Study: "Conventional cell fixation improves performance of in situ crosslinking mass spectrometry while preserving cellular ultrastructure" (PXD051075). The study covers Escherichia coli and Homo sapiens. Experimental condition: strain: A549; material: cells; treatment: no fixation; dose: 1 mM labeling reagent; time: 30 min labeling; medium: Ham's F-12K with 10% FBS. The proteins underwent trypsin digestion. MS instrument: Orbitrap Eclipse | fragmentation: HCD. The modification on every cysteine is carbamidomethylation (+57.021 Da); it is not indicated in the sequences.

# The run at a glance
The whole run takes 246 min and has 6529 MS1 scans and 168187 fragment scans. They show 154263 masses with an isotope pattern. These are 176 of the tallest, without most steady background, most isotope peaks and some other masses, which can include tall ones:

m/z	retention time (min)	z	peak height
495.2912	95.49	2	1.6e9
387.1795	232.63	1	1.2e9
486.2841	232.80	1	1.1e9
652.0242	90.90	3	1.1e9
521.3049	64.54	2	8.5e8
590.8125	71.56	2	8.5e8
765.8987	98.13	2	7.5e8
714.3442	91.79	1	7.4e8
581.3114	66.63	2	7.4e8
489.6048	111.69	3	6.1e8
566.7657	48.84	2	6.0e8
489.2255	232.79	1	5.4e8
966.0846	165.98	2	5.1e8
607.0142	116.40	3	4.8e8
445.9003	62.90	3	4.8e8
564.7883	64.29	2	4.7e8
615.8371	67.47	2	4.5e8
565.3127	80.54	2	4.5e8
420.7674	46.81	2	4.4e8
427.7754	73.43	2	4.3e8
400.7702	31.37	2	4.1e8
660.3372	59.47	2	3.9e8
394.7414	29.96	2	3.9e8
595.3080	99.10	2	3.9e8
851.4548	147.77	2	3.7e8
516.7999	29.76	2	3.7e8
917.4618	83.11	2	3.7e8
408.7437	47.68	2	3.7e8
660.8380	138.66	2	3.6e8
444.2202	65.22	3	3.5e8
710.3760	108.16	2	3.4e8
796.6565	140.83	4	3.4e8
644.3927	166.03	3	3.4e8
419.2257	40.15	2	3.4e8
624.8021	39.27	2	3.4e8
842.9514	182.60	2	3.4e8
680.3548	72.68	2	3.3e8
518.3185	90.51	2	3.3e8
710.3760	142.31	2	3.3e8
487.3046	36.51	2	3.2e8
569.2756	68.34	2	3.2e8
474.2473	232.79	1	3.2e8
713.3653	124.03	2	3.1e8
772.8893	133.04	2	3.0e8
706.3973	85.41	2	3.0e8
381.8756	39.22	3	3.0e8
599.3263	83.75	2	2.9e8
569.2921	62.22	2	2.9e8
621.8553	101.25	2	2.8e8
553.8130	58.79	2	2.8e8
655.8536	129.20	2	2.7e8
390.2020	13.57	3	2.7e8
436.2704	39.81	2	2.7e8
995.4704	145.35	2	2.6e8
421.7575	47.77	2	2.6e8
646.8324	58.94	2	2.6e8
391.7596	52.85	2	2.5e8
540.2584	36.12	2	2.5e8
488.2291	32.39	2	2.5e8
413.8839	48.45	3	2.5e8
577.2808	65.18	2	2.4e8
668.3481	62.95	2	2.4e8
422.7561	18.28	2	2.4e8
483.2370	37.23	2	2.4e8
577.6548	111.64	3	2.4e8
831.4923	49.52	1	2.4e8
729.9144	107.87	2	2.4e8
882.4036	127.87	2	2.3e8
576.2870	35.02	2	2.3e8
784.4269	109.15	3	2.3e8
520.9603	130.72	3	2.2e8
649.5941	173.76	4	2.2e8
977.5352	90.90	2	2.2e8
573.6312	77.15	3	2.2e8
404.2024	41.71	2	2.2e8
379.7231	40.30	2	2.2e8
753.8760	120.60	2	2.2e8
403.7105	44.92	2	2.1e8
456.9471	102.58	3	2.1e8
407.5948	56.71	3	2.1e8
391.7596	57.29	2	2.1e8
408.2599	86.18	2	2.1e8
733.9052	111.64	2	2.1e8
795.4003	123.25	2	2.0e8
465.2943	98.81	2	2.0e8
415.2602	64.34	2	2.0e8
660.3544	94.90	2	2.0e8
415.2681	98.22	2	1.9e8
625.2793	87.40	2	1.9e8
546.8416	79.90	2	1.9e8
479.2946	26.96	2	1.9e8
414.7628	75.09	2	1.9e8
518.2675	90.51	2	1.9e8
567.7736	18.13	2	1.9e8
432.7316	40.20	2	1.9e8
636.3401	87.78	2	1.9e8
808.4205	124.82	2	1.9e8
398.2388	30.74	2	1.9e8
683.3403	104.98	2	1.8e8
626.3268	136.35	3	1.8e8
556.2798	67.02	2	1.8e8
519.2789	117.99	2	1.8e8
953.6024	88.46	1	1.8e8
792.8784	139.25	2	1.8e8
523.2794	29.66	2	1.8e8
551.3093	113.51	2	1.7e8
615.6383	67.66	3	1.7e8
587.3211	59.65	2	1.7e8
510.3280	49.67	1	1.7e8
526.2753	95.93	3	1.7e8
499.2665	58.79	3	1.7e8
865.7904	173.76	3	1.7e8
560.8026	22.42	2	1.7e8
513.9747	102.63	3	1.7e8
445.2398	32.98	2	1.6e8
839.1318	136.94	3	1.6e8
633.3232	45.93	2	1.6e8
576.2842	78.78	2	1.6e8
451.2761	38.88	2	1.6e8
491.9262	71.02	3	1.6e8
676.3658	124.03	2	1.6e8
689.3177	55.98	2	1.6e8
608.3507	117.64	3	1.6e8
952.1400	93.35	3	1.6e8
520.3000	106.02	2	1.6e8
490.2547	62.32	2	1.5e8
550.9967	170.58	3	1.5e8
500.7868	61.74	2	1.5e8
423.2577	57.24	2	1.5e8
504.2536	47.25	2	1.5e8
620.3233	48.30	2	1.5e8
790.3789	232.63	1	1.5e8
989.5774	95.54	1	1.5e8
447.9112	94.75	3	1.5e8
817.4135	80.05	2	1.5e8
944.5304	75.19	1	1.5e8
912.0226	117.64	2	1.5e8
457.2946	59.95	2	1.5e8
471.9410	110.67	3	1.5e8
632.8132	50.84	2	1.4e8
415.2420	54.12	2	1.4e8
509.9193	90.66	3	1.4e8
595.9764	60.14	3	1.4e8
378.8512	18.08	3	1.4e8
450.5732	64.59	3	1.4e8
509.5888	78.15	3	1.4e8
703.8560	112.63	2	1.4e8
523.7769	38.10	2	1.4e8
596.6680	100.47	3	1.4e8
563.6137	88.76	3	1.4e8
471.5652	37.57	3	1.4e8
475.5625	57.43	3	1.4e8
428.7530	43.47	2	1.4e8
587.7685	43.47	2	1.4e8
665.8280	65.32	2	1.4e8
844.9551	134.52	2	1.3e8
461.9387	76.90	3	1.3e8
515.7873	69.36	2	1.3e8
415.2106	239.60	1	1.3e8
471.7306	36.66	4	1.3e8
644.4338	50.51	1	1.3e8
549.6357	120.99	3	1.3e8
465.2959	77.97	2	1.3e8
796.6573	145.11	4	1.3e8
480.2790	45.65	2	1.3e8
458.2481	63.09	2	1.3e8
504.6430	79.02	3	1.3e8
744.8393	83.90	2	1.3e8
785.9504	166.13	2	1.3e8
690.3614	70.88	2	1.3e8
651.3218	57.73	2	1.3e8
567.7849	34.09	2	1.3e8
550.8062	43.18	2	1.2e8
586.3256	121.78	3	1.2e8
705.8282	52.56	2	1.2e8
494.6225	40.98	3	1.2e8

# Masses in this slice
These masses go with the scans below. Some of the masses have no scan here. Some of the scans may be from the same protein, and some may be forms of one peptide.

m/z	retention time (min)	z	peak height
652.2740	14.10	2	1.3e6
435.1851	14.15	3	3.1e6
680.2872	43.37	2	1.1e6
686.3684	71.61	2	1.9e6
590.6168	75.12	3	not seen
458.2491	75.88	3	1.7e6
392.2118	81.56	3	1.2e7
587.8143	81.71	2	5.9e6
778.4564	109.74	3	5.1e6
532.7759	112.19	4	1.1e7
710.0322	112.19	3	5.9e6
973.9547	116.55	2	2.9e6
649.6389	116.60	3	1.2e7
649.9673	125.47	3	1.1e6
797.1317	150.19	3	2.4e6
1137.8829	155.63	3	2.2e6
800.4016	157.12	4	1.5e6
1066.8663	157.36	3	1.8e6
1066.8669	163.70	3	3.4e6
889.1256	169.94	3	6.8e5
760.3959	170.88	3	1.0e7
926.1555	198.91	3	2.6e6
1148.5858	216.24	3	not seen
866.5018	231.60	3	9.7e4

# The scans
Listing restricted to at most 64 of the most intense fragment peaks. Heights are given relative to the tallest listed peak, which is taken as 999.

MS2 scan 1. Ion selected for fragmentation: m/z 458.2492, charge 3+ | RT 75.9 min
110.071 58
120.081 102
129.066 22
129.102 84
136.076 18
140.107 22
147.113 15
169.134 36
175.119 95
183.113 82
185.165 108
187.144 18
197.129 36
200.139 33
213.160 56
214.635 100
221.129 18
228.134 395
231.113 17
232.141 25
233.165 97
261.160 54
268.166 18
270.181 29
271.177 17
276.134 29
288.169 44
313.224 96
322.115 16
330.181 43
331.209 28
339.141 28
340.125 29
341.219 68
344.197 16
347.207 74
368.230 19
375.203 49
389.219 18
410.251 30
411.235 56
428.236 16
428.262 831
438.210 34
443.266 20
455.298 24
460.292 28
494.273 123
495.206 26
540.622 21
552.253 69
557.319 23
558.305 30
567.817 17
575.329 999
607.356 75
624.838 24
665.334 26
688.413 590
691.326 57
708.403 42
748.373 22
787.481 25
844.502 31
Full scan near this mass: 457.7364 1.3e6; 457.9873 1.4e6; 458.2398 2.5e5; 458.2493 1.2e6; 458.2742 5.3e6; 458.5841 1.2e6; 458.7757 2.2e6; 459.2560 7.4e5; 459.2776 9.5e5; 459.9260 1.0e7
Marked peaks:
110.071: imm H
120.081: imm F
175.119: y1
322.115: b3-NH3
330.181: y3-NH3
339.141: b3
347.207: y3
438.210: b4
494.273: y4
552.253: b5
607.356: y5
665.334: b6
708.403: y6
748.373: b7-H2O
Peptide call: HSNVNLTIFTAR
Certainty: 0.99
Protein: DNA dC->dU-editing enzyme APOBEC-3C (APOBEC3C, Q9NRW3) (or a close relative)
Probably co-isolated: AGVIFPVGR, 2+, precursor 458.27. Ions: b2 129.066, b3 228.134, y2 232.141, y3 331.209, b4 341.219, y4 428.262, y5 575.329, y6 688.413, y7 787.481, y8 844.502

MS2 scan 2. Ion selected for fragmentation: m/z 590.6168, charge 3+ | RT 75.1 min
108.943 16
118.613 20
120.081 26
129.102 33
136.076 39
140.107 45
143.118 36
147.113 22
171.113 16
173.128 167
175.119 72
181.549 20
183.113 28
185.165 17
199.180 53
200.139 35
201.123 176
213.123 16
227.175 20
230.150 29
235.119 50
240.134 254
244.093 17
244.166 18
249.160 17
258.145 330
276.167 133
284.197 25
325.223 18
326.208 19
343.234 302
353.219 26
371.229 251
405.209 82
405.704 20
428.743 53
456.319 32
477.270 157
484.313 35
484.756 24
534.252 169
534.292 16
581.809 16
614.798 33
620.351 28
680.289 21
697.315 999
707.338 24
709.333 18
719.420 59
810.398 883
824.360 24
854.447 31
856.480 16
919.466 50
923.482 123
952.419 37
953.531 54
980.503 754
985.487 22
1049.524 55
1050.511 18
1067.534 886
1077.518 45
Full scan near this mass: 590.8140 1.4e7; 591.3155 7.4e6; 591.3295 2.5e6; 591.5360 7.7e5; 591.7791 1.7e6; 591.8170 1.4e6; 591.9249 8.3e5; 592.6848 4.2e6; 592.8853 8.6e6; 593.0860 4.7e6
Marked peaks:
175.119: y1
244.093: b2
614.798: y9(2+)
707.338: y11(2+)
854.447: y6
985.487: y7
Peptide call: ENLGQGWMTQK[Propionyl]HER
Certainty: 0.35
Runners-up: another sequence or form (confidence 0.65)
Protein: Epoxide hydrolase 1 (EPHX1, P07099), if the peptide is right

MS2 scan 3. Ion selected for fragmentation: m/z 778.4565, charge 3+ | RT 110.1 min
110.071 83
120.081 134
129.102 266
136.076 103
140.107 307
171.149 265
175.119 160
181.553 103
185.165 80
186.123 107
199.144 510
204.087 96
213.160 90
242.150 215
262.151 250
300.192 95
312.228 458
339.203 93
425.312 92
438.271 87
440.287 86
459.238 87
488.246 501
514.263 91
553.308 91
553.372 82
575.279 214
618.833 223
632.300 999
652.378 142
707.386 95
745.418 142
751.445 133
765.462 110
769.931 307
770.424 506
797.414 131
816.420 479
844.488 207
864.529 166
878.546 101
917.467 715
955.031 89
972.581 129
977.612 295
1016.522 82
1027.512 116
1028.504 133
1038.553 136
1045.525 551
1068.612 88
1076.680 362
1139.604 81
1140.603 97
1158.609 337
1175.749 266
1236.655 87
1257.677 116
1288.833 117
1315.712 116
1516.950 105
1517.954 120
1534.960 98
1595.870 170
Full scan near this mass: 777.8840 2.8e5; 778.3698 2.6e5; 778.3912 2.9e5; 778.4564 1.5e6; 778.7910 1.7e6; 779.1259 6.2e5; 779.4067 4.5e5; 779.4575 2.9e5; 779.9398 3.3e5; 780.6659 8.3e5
Marked peaks:
171.149: a2
175.119: y1
185.165: internal-VI-CO
186.123: internal-GK
199.144: b2
213.160: internal-VI
242.150: internal-LQ
262.151: y2
312.228: b3
339.203: internal-PAAV
425.312: b4
438.271: internal-PAAVV
440.287: internal-VVLQ
459.238: y8(2+)
488.246: y4
514.263: y9-H2O(2+)
553.372: b6
575.279: y5
632.300: y6
816.420: y7
917.467: y8
955.031: y19(2+)
977.612: b11
1027.512: y9-H2O
1028.504: y9-NH3
1045.525: y9
1076.680: b12
1140.603: y10-H2O
1158.609: y10
1175.749: b13
1257.677: y11
1288.833: b14
1517.954: b16
1595.870: y15
Peptide call: VVIIGAGKPAAVVLQTK[Propionyl]GSPESR
Certainty: 0.90
Protein: Neutral alpha-glucosidase AB (GANAB, Q14697)

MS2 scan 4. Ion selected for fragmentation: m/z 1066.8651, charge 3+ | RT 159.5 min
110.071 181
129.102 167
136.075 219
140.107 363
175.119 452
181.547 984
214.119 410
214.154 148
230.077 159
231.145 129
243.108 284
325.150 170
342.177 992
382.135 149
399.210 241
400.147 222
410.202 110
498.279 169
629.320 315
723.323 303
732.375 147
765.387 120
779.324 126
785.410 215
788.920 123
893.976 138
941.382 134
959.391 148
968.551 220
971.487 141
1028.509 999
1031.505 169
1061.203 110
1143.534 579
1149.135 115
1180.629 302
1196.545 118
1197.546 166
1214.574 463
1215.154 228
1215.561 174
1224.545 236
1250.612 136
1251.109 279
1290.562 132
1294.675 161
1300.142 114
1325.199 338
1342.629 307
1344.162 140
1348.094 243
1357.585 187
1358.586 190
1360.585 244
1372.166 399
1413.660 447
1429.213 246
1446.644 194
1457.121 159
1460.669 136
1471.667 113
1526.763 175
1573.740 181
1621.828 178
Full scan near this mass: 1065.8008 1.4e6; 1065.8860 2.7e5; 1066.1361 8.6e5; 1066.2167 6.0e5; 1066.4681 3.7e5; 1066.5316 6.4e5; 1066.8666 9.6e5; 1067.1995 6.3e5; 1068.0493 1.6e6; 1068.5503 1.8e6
Marked peaks: none made
Peptide call: unidentified

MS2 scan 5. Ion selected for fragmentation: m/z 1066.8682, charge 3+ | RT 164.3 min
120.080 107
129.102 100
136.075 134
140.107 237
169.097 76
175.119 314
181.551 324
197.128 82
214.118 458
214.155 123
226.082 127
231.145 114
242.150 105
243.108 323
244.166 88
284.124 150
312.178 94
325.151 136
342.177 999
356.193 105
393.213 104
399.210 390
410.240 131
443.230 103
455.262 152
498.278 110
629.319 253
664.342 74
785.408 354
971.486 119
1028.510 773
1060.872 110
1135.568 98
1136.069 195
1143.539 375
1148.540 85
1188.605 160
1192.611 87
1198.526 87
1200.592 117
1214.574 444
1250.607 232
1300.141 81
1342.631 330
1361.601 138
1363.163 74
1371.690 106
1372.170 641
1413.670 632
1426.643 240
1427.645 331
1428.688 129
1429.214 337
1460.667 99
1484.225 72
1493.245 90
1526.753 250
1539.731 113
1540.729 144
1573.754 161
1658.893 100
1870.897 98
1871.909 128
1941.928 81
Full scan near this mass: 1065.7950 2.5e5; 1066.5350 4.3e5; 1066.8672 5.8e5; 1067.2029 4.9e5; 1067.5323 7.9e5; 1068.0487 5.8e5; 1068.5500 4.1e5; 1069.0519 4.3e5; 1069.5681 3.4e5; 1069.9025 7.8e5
Marked peaks:
175.119: y1
214.118: b2
214.155: internal-QI-CO
242.150: internal-QI
243.108: internal-NQ
312.178: y2
325.151: b3-NH3
342.177: b3
356.193: internal-NQI
393.213: y7(2+)
399.210: y3
455.262: b4
498.278: y4
629.319: y5
785.408: y7
971.486: y8
1028.510: y9
1060.872: prec-H2O(3+)
1136.069: y20(2+)
1200.592: y21(2+)
1342.631: b25-NH3(2+)
1428.688: y13
1429.214: y26(2+)
1484.225: y27-H2O(2+)
1493.245: y27(2+)
1871.909: y16
Peptide call: VNQIGSVTESIQACK[Acetyl]LAQSNGWGVMVSHR
Certainty: 0.85
Runners-up: another sequence or form (confidence 0.15)
Protein: Beta-enolase (ENO3, P13929)

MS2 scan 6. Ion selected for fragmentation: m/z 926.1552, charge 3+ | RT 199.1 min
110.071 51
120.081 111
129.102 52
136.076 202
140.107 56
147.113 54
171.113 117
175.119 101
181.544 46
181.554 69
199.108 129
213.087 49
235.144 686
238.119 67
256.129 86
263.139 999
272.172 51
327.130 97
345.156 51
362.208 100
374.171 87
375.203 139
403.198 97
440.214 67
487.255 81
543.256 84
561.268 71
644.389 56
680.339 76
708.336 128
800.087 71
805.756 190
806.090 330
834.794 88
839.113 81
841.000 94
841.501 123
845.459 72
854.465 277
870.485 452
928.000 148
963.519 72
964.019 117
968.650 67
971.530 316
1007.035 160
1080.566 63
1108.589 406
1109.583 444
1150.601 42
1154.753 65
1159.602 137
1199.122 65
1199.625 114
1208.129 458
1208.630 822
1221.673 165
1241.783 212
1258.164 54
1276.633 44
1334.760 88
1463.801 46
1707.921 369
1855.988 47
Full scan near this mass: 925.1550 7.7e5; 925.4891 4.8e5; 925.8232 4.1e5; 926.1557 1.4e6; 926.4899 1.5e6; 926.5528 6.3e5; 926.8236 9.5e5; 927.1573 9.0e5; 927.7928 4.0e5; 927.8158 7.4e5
Marked peaks:
110.071: imm H
120.081: imm F
136.076: imm Y
171.113: internal-PT-CO
175.119: y1
199.108: internal-PT
235.144: a2
238.119: internal-PTG-H2O
256.129: internal-PTG
263.139: b2
362.208: b3
374.171: internal-PFE
403.198: internal-PTGF
487.255: internal-PFEL
561.268: internal-PTGFSA
644.389: y4
805.756: y20(3+)
806.090: y20(3+) M+1
845.459: y13-H2O(2+)
854.465: y13(2+)
870.485: y6
928.000: y14(2+)
963.519: y15(2+)
964.019: y15(2+) M+1
971.530: y7
1007.035: y16(2+)
1080.566: y17(2+)
1108.589: y8
1109.583: y8 M+1
1159.602: y19(2+)
1199.122: y20-H2O(2+)
1199.625: y20-NH3(2+)
1208.129: y20(2+)
1208.630: y20(2+) M+1
1221.673: y9
1334.760: y10
1463.801: y11
1707.921: y13
Peptide call: VYVPTGFSAFPFELLHTPEK[Propionyl]WVR
Certainty: 0.85
Runners-up: another sequence or form (confidence 0.15)
Protein: Epoxide hydrolase 1 (EPHX1, P07099)

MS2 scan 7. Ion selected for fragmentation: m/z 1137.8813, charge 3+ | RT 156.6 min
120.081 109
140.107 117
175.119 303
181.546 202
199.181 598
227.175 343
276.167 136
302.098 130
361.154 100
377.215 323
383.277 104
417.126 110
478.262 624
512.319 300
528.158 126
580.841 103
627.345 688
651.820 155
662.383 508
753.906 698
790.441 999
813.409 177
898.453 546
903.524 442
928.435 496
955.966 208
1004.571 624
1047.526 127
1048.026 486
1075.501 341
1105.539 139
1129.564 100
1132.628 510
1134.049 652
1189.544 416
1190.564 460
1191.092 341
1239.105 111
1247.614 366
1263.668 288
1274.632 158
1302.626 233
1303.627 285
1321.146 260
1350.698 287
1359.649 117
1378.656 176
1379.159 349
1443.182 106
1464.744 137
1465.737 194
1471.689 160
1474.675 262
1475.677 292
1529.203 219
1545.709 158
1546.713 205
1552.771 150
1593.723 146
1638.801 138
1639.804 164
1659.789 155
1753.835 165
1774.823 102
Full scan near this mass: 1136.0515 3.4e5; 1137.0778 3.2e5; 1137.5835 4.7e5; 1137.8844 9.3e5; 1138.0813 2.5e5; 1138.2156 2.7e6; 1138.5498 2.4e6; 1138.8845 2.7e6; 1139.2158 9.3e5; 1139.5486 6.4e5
Marked peaks: none made
Peptide call: unassigned

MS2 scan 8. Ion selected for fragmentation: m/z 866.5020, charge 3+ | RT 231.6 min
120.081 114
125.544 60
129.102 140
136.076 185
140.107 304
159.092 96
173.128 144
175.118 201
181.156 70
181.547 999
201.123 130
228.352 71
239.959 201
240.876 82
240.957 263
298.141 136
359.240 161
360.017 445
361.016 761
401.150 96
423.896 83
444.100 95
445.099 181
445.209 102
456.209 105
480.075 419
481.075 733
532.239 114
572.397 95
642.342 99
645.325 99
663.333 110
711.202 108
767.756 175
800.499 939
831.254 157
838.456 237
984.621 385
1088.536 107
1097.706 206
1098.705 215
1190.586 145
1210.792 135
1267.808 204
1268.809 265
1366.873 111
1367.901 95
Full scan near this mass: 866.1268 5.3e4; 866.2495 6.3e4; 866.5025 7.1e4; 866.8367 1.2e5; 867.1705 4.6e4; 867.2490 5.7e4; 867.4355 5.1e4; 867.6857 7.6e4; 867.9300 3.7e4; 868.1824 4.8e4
Marked peaks:
120.081: imm F
173.128: a2
175.118: y1
201.123: b2
298.141: b3-H2O
359.240: y3
532.239: b5-H2O
645.325: b6-H2O
663.333: b6
800.499: y8
984.621: y9
1097.706: y10
1098.705: y10 M+1
1210.792: y11
1267.808: y12
1268.809: y12 M+1
1366.873: y13
Peptide call: SLDSFLLSPEAAVGLLK[Propionyl]GTALVLAR
Certainty: 0.40
Runners-up: another sequence or form (confidence 0.60)
Protein: Transportin-3 (TNPO3, Q9Y5L0), if the peptide is right

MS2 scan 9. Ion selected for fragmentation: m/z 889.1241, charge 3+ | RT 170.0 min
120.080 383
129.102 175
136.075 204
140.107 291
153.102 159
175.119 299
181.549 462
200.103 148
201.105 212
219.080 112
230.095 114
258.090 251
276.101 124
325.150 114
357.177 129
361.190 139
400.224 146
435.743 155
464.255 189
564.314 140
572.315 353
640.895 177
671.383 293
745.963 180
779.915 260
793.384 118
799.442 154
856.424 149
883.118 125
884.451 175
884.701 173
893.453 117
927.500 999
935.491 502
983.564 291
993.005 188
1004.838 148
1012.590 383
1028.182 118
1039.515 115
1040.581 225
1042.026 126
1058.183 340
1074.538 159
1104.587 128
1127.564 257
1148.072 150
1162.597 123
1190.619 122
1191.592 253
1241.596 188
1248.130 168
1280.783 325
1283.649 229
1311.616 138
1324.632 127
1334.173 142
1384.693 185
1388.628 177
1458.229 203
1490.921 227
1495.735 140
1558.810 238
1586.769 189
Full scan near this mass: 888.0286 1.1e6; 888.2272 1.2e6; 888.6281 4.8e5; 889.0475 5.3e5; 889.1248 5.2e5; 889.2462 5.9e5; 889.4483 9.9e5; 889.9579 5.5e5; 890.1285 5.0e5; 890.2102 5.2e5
Marked peaks:
120.080: imm F
175.119: y1
200.103: b2
325.150: b4-NH3
883.118: prec-H2O(3+)
1042.026: y17(2+)
1162.597: y20(2+)
1311.616: y11
1495.735: y12
Peptide call: QAAAAGIFLNNVK[Propionyl]FTHAFSSDLMR
Certainty: 0.40
Runners-up: another sequence or form (confidence 0.60)
Protein: Fructose-2,6-bisphosphatase TIGAR (TIGAR, Q9NQ88), if the peptide is right

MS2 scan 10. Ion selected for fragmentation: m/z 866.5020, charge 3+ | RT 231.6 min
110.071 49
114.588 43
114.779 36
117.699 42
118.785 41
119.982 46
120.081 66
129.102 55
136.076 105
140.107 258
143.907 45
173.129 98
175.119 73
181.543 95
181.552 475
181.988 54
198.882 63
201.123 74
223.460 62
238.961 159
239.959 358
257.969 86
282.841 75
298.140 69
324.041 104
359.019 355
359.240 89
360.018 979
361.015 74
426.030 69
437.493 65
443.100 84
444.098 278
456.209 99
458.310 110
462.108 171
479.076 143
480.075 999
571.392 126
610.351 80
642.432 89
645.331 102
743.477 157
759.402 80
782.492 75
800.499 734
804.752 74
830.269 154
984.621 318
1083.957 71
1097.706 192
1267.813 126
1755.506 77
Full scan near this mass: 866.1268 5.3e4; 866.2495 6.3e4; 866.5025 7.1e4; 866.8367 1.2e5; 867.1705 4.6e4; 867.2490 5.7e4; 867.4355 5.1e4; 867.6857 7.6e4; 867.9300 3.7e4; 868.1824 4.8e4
Marked peaks:
120.081: imm F
173.129: a2
175.119: y1
201.123: b2
298.140: b3-H2O
359.240: y3
458.310: y4
571.392: y5
642.432: y6
645.331: b6-H2O
743.477: y7
782.492: y8-H2O
800.499: y8
984.621: y9
1097.706: y10
1267.813: y12
Peptide call: SLDSFLLSPEAAVGLLK[Propionyl]GTALVLAR
Certainty: 0.40
Runners-up: another sequence or form (confidence 0.60)
Protein: Transportin-3 (TNPO3, Q9Y5L0), if the peptide is right

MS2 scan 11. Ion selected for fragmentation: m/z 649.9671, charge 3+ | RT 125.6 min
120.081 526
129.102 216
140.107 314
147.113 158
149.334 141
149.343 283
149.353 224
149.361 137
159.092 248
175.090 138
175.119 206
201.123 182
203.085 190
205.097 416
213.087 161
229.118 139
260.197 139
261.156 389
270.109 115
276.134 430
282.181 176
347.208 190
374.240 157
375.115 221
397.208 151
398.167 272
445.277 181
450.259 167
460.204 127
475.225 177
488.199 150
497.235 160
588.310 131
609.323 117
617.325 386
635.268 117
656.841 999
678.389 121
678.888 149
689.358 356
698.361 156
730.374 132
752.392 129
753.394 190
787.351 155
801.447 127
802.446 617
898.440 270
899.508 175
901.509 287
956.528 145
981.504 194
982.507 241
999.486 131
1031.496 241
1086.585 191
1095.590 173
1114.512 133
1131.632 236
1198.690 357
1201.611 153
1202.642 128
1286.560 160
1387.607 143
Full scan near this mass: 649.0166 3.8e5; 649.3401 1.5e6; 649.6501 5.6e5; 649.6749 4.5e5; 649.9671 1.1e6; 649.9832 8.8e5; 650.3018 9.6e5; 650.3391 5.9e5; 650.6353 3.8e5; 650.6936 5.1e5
Marked peaks:
120.081: imm F
129.102: y1-H2O
147.113: y1
159.092: imm W
205.097: b2
260.197: y2
276.134: b3
635.268: y11-NH3(2+)
698.361: y5
787.351: y13(2+)
898.440: y7
999.486: y8
1114.512: y9
1286.560: y11
1387.607: y12
Peptide call: FGAVWTGDN[Deamidated]TAEWDHLK
Certainty: 0.98
Protein: Neutral alpha-glucosidase AB (GANAB, Q14697)

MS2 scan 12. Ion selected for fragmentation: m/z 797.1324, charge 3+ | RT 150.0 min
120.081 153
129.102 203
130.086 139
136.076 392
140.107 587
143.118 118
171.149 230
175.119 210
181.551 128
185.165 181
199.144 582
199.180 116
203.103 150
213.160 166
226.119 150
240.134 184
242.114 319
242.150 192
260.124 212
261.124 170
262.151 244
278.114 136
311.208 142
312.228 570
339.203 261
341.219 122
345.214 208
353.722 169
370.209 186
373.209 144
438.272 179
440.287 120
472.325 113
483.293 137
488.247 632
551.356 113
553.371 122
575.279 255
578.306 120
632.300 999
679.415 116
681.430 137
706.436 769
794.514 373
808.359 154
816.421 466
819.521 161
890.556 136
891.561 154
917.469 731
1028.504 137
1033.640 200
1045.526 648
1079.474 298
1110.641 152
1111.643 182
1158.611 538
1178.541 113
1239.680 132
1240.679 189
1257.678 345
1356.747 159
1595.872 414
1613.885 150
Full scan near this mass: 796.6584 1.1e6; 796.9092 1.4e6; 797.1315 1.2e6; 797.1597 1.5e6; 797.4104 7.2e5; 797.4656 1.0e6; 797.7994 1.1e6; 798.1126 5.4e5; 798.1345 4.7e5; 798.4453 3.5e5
Against scan 3, this peptide measures about 56.03 Da heavier. The peaks in common include that scan's y5, y6, y7, y8, y9, y10, y11 and y15. Shifted by that mass: that scan's b11 to 1033.640.
Marked peaks:
171.149: a2
175.119: y1
185.165: internal-VI-CO
199.144: b2
213.160: internal-VI
240.134: internal-PAA
242.114: internal-GSP
242.150: internal-GK[Propionyl]
262.151: y2
312.228: b3
339.203: internal-GK[Propionyl]P
341.219: internal-VLQ
370.209: internal-GAGK[Propionyl]
438.272: internal-PAAVV
440.287: internal-VVLQ
488.247: y4
551.356: internal-PAAVVL
553.371: b6
575.279: y5
632.300: y6
794.514: b8
816.421: y7
891.561: b9
917.469: y8
1028.504: y9-NH3
1033.640: b11
1045.526: y9
1158.611: y10
1239.680: y11-H2O
1240.679: y11-H2O M+1
1257.678: y11
1356.747: y12
1595.872: y15
Peptide call: VVIIGAGK[Propionyl]PAAVVLQTK[Propionyl]GSPESR
Certainty: 0.90
Protein: Neutral alpha-glucosidase AB (GANAB, Q14697)

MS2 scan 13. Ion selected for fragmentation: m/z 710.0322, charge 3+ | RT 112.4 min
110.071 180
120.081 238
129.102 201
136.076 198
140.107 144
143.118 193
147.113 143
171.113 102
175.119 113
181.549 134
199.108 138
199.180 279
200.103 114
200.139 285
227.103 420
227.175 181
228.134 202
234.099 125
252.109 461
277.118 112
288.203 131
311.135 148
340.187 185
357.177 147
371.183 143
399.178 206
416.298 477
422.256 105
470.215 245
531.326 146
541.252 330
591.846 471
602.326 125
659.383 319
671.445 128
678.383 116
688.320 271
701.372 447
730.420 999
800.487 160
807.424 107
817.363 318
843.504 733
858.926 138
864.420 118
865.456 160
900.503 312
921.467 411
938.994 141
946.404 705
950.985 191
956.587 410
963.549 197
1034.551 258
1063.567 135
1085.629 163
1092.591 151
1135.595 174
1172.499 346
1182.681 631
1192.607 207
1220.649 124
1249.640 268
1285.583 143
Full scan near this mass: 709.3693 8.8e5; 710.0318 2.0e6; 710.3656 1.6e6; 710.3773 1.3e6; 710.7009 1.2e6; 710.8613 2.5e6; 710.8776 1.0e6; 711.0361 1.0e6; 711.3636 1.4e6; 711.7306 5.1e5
Marked peaks:
110.071: imm H
120.081: imm F
129.102: y1-H2O
147.113: y1
199.108: internal-EP-CO
199.180: internal-LL-CO
200.103: internal-AQ
200.139: y3-NH3(2+)
227.103: internal-EP
227.175: internal-LL
234.099: b3-H2O
252.109: b3
277.118: internal-FE
340.187: internal-PEL
357.177: internal-QDI
371.183: a4
399.178: b4
416.298: y3
422.256: y7(2+)
470.215: b5
531.326: y4
541.252: b6
591.846: y10(2+)
659.383: y5
688.320: b7
730.420: y6
817.363: b8
843.504: y7
865.456: y15(2+)
938.994: y16(2+)
946.404: b9
956.587: y8
1085.629: y9
1172.499: b11
1182.681: y10
1285.583: b12
Peptide call: GGHFAAFEEPELLAQDIRK
Certainty: 0.99
Protein: Epoxide hydrolase 1 (EPHX1, P07099)
Probably co-isolated: AVNTLNEALEFAK, 2+, precursor 710.38. Ions: b2 171.113, y6 678.383, y7 807.424, y8 921.467, y9 1034.551, y10 1135.595, y11 1249.640

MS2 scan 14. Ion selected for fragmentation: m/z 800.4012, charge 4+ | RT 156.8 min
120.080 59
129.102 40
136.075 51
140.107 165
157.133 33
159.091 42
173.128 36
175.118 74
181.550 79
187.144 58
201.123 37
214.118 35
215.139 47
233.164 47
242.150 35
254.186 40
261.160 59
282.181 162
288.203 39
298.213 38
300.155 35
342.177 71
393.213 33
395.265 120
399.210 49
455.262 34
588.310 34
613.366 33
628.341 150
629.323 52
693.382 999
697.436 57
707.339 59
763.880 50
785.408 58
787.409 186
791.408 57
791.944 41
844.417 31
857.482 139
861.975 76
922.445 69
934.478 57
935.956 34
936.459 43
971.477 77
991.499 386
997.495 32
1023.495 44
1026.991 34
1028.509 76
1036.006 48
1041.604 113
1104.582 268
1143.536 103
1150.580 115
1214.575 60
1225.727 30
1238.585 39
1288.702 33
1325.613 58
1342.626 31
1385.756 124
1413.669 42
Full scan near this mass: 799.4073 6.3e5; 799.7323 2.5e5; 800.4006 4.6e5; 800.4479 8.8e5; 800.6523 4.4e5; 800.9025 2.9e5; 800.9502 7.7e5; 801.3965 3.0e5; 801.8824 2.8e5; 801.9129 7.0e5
Marked peaks:
159.091: imm W
175.118: y1
214.118: b2
342.177: b3
393.213: y7(2+)
399.210: y3
455.262: b4
629.323: y5
785.408: y7
936.459: y16(2+)
971.477: y8
997.495: b10-H2O
1026.991: y18-H2O(2+)
1028.509: y9
1036.006: y18(2+)
1342.626: b25-NH3(2+)
Peptide call: VNQIGSVTESIQACK[Acetyl]LAQSNGWGVMVSHR
Certainty: 0.30
Runners-up: another sequence or form (confidence 0.70)
Protein: Beta-enolase (ENO3, P13929), if the peptide is right

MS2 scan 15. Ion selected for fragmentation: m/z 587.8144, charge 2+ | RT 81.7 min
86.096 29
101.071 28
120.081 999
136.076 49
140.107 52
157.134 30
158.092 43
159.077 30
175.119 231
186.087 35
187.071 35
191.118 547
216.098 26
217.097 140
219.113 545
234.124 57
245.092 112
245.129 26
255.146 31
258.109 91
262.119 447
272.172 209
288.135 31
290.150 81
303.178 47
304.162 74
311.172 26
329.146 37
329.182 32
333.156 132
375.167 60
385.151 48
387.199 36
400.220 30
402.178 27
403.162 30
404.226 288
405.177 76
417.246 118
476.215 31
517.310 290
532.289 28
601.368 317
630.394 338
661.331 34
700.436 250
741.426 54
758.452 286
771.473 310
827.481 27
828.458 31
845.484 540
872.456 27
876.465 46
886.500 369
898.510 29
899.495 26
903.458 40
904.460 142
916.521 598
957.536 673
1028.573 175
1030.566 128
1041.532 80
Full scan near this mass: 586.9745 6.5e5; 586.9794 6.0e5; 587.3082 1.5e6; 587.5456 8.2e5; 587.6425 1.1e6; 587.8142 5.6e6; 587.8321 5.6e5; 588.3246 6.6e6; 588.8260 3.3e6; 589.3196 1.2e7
Marked peaks:
86.096: imm L/I
120.081: imm F
158.092: y1-NH3
175.119: y1
255.146: y2-NH3
272.172: y2
532.289: b4
661.331: b5
903.458: b7
Peptide call: FRIDELEPR
Certainty: 0.95
Protein: Neutral alpha-glucosidase AB (GANAB, Q14697)

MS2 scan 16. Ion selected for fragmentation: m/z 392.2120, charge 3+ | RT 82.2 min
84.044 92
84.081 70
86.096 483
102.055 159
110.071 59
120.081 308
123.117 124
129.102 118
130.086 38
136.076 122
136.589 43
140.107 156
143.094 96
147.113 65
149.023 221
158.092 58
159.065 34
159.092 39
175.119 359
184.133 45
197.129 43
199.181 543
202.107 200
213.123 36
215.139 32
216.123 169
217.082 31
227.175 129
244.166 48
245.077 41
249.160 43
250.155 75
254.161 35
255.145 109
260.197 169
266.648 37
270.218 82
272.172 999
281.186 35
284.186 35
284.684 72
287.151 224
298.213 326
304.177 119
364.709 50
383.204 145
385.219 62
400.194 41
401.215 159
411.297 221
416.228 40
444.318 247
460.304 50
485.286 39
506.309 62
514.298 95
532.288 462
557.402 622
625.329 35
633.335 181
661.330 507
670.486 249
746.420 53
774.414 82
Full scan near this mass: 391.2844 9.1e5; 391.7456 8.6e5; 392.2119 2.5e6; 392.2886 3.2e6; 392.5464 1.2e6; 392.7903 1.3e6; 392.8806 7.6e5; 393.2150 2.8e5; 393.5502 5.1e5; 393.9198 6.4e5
Same neutral mass as scan 15, at another charge and at about the same time. Shared peaks include scan 15's b4, b5, y1 and y2.
Marked peaks:
84.044: imm E-H2O
86.096: imm L/I
102.055: imm E
120.081: imm F
136.589: y2(2+)
158.092: y1-NH3
175.119: y1
217.082: internal-DE-CO
245.077: internal-DE
254.161: y2-H2O
255.145: y2-NH3
266.648: b4(2+)
272.172: y2
287.151: b2-NH3
304.177: b2
383.204: y3-H2O
385.219: internal-RID
401.215: y3
514.298: y4
532.288: b4
625.329: y5-H2O
633.335: a5
661.330: b5
746.420: a6
774.414: b6
Peptide call: FRIDELEPR
Certainty: 0.99
Protein: Neutral alpha-glucosidase AB (GANAB, Q14697)

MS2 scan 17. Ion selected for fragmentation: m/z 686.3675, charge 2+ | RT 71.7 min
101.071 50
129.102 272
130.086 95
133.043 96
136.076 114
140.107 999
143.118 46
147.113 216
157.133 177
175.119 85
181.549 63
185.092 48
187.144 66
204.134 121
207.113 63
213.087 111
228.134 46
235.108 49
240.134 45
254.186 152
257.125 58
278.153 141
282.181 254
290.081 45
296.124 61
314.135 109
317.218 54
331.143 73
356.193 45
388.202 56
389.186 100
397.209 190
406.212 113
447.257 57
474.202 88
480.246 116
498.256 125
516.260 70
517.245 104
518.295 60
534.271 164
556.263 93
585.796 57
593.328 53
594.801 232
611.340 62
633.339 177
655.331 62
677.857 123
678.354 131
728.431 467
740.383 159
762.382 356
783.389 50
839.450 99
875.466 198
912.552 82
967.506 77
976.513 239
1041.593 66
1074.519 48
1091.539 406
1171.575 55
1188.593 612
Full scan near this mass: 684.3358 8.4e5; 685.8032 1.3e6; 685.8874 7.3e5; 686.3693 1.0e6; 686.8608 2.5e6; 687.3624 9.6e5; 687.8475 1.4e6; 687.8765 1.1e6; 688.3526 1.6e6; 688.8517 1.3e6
Marked peaks:
129.102: y1-H2O
130.086: y1-NH3
133.043: imm C(cam)
143.118: a2
147.113: y1
331.143: b3
447.257: y5
518.295: y6
677.857: prec-NH3(2+)
678.354: prec-NH3(2+) M+1
728.431: y8
912.552: y9
1041.593: y10
Peptide call: GLCEK[Propionyl]PLASAAAK
Certainty: 0.90
Protein: Transportin-3 (TNPO3, Q9Y5L0)

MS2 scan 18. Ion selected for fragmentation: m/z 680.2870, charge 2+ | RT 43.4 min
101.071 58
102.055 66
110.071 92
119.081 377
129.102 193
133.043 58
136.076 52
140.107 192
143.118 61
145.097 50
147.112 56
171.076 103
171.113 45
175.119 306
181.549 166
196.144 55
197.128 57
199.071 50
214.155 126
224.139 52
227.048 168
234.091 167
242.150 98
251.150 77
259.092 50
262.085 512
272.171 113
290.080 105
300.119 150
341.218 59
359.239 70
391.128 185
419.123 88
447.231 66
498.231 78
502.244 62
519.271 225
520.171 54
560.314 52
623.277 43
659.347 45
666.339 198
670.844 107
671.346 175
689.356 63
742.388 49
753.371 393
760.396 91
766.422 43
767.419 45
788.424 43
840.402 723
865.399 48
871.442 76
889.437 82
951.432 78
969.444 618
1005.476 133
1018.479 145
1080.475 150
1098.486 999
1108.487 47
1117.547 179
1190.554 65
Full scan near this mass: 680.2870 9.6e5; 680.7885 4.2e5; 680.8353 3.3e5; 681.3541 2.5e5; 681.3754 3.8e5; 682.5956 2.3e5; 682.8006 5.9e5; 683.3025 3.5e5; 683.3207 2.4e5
Marked peaks:
102.055: imm E
133.043: imm C(cam)
175.119: y1
234.091: a2
259.092: internal-EE
262.085: b2
290.080: internal-CE
359.239: y2
391.128: b3
419.123: internal-CEE
502.244: y3-NH3
519.271: y3
520.171: b4
666.339: y4
753.371: y5
840.402: y6
951.432: y7-H2O
969.444: y7
1080.475: y8-H2O
1098.486: y8
Peptide call: TCEESSFCK[Propionyl]R
Certainty: 0.90
Protein: Neutral alpha-glucosidase AB (GANAB, Q14697)

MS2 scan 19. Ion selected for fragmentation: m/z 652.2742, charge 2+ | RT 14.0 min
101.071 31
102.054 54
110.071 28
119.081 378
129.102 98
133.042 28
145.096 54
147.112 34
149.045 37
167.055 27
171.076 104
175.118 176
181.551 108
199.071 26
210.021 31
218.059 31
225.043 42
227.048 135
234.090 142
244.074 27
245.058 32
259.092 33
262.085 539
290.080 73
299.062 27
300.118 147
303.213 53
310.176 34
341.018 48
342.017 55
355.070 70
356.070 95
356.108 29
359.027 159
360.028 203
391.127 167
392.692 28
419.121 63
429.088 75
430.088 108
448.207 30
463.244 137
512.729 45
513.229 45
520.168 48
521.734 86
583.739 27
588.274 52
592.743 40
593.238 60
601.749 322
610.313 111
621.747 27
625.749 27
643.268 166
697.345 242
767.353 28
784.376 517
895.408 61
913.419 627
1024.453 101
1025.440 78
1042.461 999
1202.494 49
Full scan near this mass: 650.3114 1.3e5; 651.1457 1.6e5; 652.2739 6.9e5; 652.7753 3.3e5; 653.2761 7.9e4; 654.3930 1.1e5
Against scan 18, the neutral mass is about 56.03 Da lighter. Shared peaks include that scan's b2, b3, b4 and y1. Shifted by that mass: scan 18's y2 to 303.213, y3 to 463.244, y4 to 610.313, y5 to 697.345, y6 to 784.376.
Marked peaks:
102.054: imm E
133.042: imm C(cam)
175.118: y1
234.090: a2
244.074: b2-H2O
259.092: internal-EE
262.085: b2
290.080: internal-CE
303.213: y2
391.127: b3
392.692: y6(2+)
419.121: internal-CEE
448.207: y7-H2O(2+)
463.244: y3
512.729: y8-H2O(2+)
513.229: y8-H2O(2+) M+1
520.168: b4
521.734: y8(2+)
592.743: y9-H2O(2+)
593.238: y9-NH3(2+)
601.749: y9(2+)
610.313: y4
643.268: prec-H2O(2+)
697.345: y5
767.353: y6-NH3
784.376: y6
895.408: y7-H2O
913.419: y7
1024.453: y8-H2O
1025.440: y8-NH3
1042.461: y8
1202.494: y9
Peptide call: TCEESSFCKR
Certainty: 0.99
Protein: Neutral alpha-glucosidase AB (GANAB, Q14697)

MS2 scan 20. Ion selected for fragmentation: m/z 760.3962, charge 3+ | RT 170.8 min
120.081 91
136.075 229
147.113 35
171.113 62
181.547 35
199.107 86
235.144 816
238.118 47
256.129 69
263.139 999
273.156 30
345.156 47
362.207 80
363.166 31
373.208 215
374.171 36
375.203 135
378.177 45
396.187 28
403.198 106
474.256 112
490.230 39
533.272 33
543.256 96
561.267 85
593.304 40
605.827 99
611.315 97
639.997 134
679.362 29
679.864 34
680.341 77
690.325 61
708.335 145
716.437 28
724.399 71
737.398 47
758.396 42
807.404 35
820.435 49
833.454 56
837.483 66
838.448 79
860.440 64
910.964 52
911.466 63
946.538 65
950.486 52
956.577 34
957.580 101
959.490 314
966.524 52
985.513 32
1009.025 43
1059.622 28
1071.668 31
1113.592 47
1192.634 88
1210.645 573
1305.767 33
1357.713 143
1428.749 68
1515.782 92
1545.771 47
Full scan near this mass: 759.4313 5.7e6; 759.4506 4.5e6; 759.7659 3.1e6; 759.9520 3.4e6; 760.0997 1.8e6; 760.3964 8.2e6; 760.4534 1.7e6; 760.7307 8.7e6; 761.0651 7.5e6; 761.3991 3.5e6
Relative to scan 6, the neutral mass is about 497.28 Da lighter. The peaks in common include that scan's b2 and b3. Moved by the same mass: scan 6's y4 to 147.113 (y1 here), y6 to 373.208 (y3 here), y7 to 474.256 (y4 here), y8 to 611.315 (y5 here), y9 to 724.399 (y6 here).
Marked peaks:
120.081: imm F
136.075: imm Y
147.113: y1
171.113: internal-PT-CO
199.107: internal-PT
235.144: a2
238.118: internal-PTG-H2O
256.129: internal-PTG
263.139: b2
362.207: b3
363.166: internal-GFSA
373.208: y3
374.171: internal-PFE
403.198: internal-PTGF
474.256: y4
490.230: internal-PTGFS
561.267: internal-PTGFSA
593.304: y5-H2O
605.827: y10(2+)
611.315: y5
639.997: y17(3+)
679.362: y11(2+)
679.864: y11(2+) M+1
724.399: y6
737.398: internal-PFELLH
758.396: y13(2+)
837.483: y7
860.440: y15(2+)
910.964: y16(2+)
911.466: y16(2+) M+1
950.486: y17-H2O(2+)
959.490: y17(2+)
966.524: y8
1009.025: y18(2+)
1113.592: y9
1192.634: y10-H2O
1210.645: y10
1357.713: y11
1428.749: y12
1515.782: y13
Peptide call: VYVPTGFSAFPFELLHTPEK
Certainty: 0.99
Protein: Epoxide hydrolase 1 (EPHX1, P07099)

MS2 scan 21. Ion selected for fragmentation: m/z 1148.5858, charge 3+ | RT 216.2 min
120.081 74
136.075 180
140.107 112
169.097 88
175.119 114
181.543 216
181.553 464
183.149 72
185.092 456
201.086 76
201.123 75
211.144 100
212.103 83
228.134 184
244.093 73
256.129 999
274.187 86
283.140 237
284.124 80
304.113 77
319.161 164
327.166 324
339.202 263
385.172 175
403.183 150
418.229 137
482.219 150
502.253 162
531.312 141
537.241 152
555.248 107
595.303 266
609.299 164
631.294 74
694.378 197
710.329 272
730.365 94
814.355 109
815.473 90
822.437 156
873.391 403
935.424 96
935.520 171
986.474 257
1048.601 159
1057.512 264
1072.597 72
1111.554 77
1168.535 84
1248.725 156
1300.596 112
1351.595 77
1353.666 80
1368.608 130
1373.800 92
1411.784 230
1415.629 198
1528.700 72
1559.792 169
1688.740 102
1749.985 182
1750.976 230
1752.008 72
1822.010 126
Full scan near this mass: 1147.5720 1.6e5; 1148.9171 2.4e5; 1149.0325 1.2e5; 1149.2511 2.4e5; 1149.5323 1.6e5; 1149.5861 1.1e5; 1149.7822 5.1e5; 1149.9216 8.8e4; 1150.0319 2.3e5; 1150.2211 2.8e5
Marked peaks:
136.075: imm Y
185.092: b2
228.134: a3
256.129: b3
283.140: internal-APN
319.161: y3
327.166: b4
339.202: internal-PLQ
385.172: internal-SAPE
418.229: y4
531.312: y5
609.299: b7
694.378: y6
822.437: y7
935.520: y8
1048.601: y9
1248.725: y11
1411.784: y12
1749.985: y15
1750.976: y15 M+1
Peptide call: [Acetyl]-AAAAPNAGGSAPETAGSAEAPLQYSLLLQYLVGDK
Certainty: 0.90
Protein: Mitochondrial import inner membrane translocase subunit Tim22 (TIMM22, Q9Y584)

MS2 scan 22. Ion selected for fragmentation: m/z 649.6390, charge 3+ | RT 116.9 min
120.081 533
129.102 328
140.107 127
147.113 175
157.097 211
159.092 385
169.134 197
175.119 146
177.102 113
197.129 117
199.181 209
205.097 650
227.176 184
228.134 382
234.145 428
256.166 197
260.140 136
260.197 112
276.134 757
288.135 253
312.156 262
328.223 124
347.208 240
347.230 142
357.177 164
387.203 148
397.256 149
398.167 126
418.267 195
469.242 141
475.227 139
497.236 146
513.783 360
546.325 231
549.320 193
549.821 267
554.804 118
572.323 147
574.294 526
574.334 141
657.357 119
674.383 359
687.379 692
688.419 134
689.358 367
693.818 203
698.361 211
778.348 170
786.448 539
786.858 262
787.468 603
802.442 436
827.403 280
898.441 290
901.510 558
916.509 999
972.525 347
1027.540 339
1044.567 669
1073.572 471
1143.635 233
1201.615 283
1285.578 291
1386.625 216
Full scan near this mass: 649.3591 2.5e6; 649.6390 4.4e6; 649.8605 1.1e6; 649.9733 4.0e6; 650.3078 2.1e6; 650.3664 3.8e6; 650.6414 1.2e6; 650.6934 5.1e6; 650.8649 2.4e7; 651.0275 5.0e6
Against scan 11, this peptide measures about 0.98 Da lighter. Shared peaks include scan 11's b2, b3, y1, y2, y5 and y7. Shifted by that mass, divided by the ion's charge: that scan's y11 to 1285.578, y12 to 1386.625, y13(2+) to 786.858.
Marked peaks:
120.081: imm F
129.102: y1-H2O
147.113: y1
159.092: imm W
177.102: a2
205.097: b2
228.134: internal-GAV
260.197: y2
276.134: b3
387.203: internal-VWT
397.256: y3
693.818: y12(2+)
698.361: y5
778.348: y13-NH3(2+)
786.858: y13(2+)
827.403: y6
898.441: y7
1285.578: y11
1386.625: y12
Peptide call: FGAVWTGDNTAEWDHLK
Certainty: 0.99
Protein: Neutral alpha-glucosidase AB (GANAB, Q14697)
Probably co-isolated: GVVQELQQAISK, 2+, precursor 650.37. Ions: b2 157.097, y2 234.145, b3 256.166, y3 347.230, y4 418.267, y5 546.325, y6 674.383, y7 787.468, y8 916.509, y9 1044.567, y10 1143.635

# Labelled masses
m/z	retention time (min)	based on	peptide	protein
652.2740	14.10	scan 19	TCEESSFCKR	GANAB
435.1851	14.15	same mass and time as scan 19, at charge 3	TCEESSFCKR	GANAB
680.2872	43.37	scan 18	TCEESSFCK[Propionyl]R	GANAB
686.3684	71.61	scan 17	GLCEK[Propionyl]PLASAAAK	TNPO3
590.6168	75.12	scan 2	ENLGQGWMTQK[Propionyl]HER (only a guess)	EPHX1, if the peptide is right
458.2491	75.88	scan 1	HSNVNLTIFTAR	APOBEC3C (or a close relative)
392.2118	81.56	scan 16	FRIDELEPR	GANAB
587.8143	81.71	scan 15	FRIDELEPR	GANAB
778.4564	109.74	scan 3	VVIIGAGKPAAVVLQTK[Propionyl]GSPESR	GANAB
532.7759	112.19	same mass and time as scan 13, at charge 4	GGHFAAFEEPELLAQDIRK	EPHX1
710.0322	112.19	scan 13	GGHFAAFEEPELLAQDIRK	EPHX1
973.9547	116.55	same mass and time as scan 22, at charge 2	FGAVWTGDNTAEWDHLK	GANAB
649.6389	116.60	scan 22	FGAVWTGDNTAEWDHLK	GANAB
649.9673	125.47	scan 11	FGAVWTGDN[Deamidated]TAEWDHLK	GANAB
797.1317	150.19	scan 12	VVIIGAGK[Propionyl]PAAVVLQTK[Propionyl]GSPESR	GANAB
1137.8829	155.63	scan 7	unknown	-
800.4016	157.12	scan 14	VNQIGSVTESIQACK[Acetyl]LAQSNGWGVMVSHR (only a guess)	ENO3, if the peptide is right
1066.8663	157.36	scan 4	unknown	-
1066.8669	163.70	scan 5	VNQIGSVTESIQACK[Acetyl]LAQSNGWGVMVSHR	ENO3
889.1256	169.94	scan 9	QAAAAGIFLNNVK[Propionyl]FTHAFSSDLMR (only a guess)	TIGAR, if the peptide is right
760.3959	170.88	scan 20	VYVPTGFSAFPFELLHTPEK	EPHX1
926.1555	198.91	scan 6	VYVPTGFSAFPFELLHTPEK[Propionyl]WVR	EPHX1
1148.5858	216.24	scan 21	[Acetyl]-AAAAPNAGGSAPETAGSAEAPLQYSLLLQYLVGDK	TIMM22
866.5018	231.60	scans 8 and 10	SLDSFLLSPEAAVGLLK[Propionyl]GTALVLAR (only a guess)	TNPO3, if the peptide is right

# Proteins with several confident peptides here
- Scans 3, 11, 12, 15, 16, 18, 19 and 22: 4 peptides of Neutral alpha-glucosidase AB (GANAB, Q14697). These scans cover residues 40-49, 101-109, 611-627 and 892-914 of its 944 residues.
- Scans 6, 13 and 20: 3 peptides of Epoxide hydrolase 1 (EPHX1, P07099). These scans cover residues 392-414 and 429-447 of its 455 residues. Scan 2 may belong here too.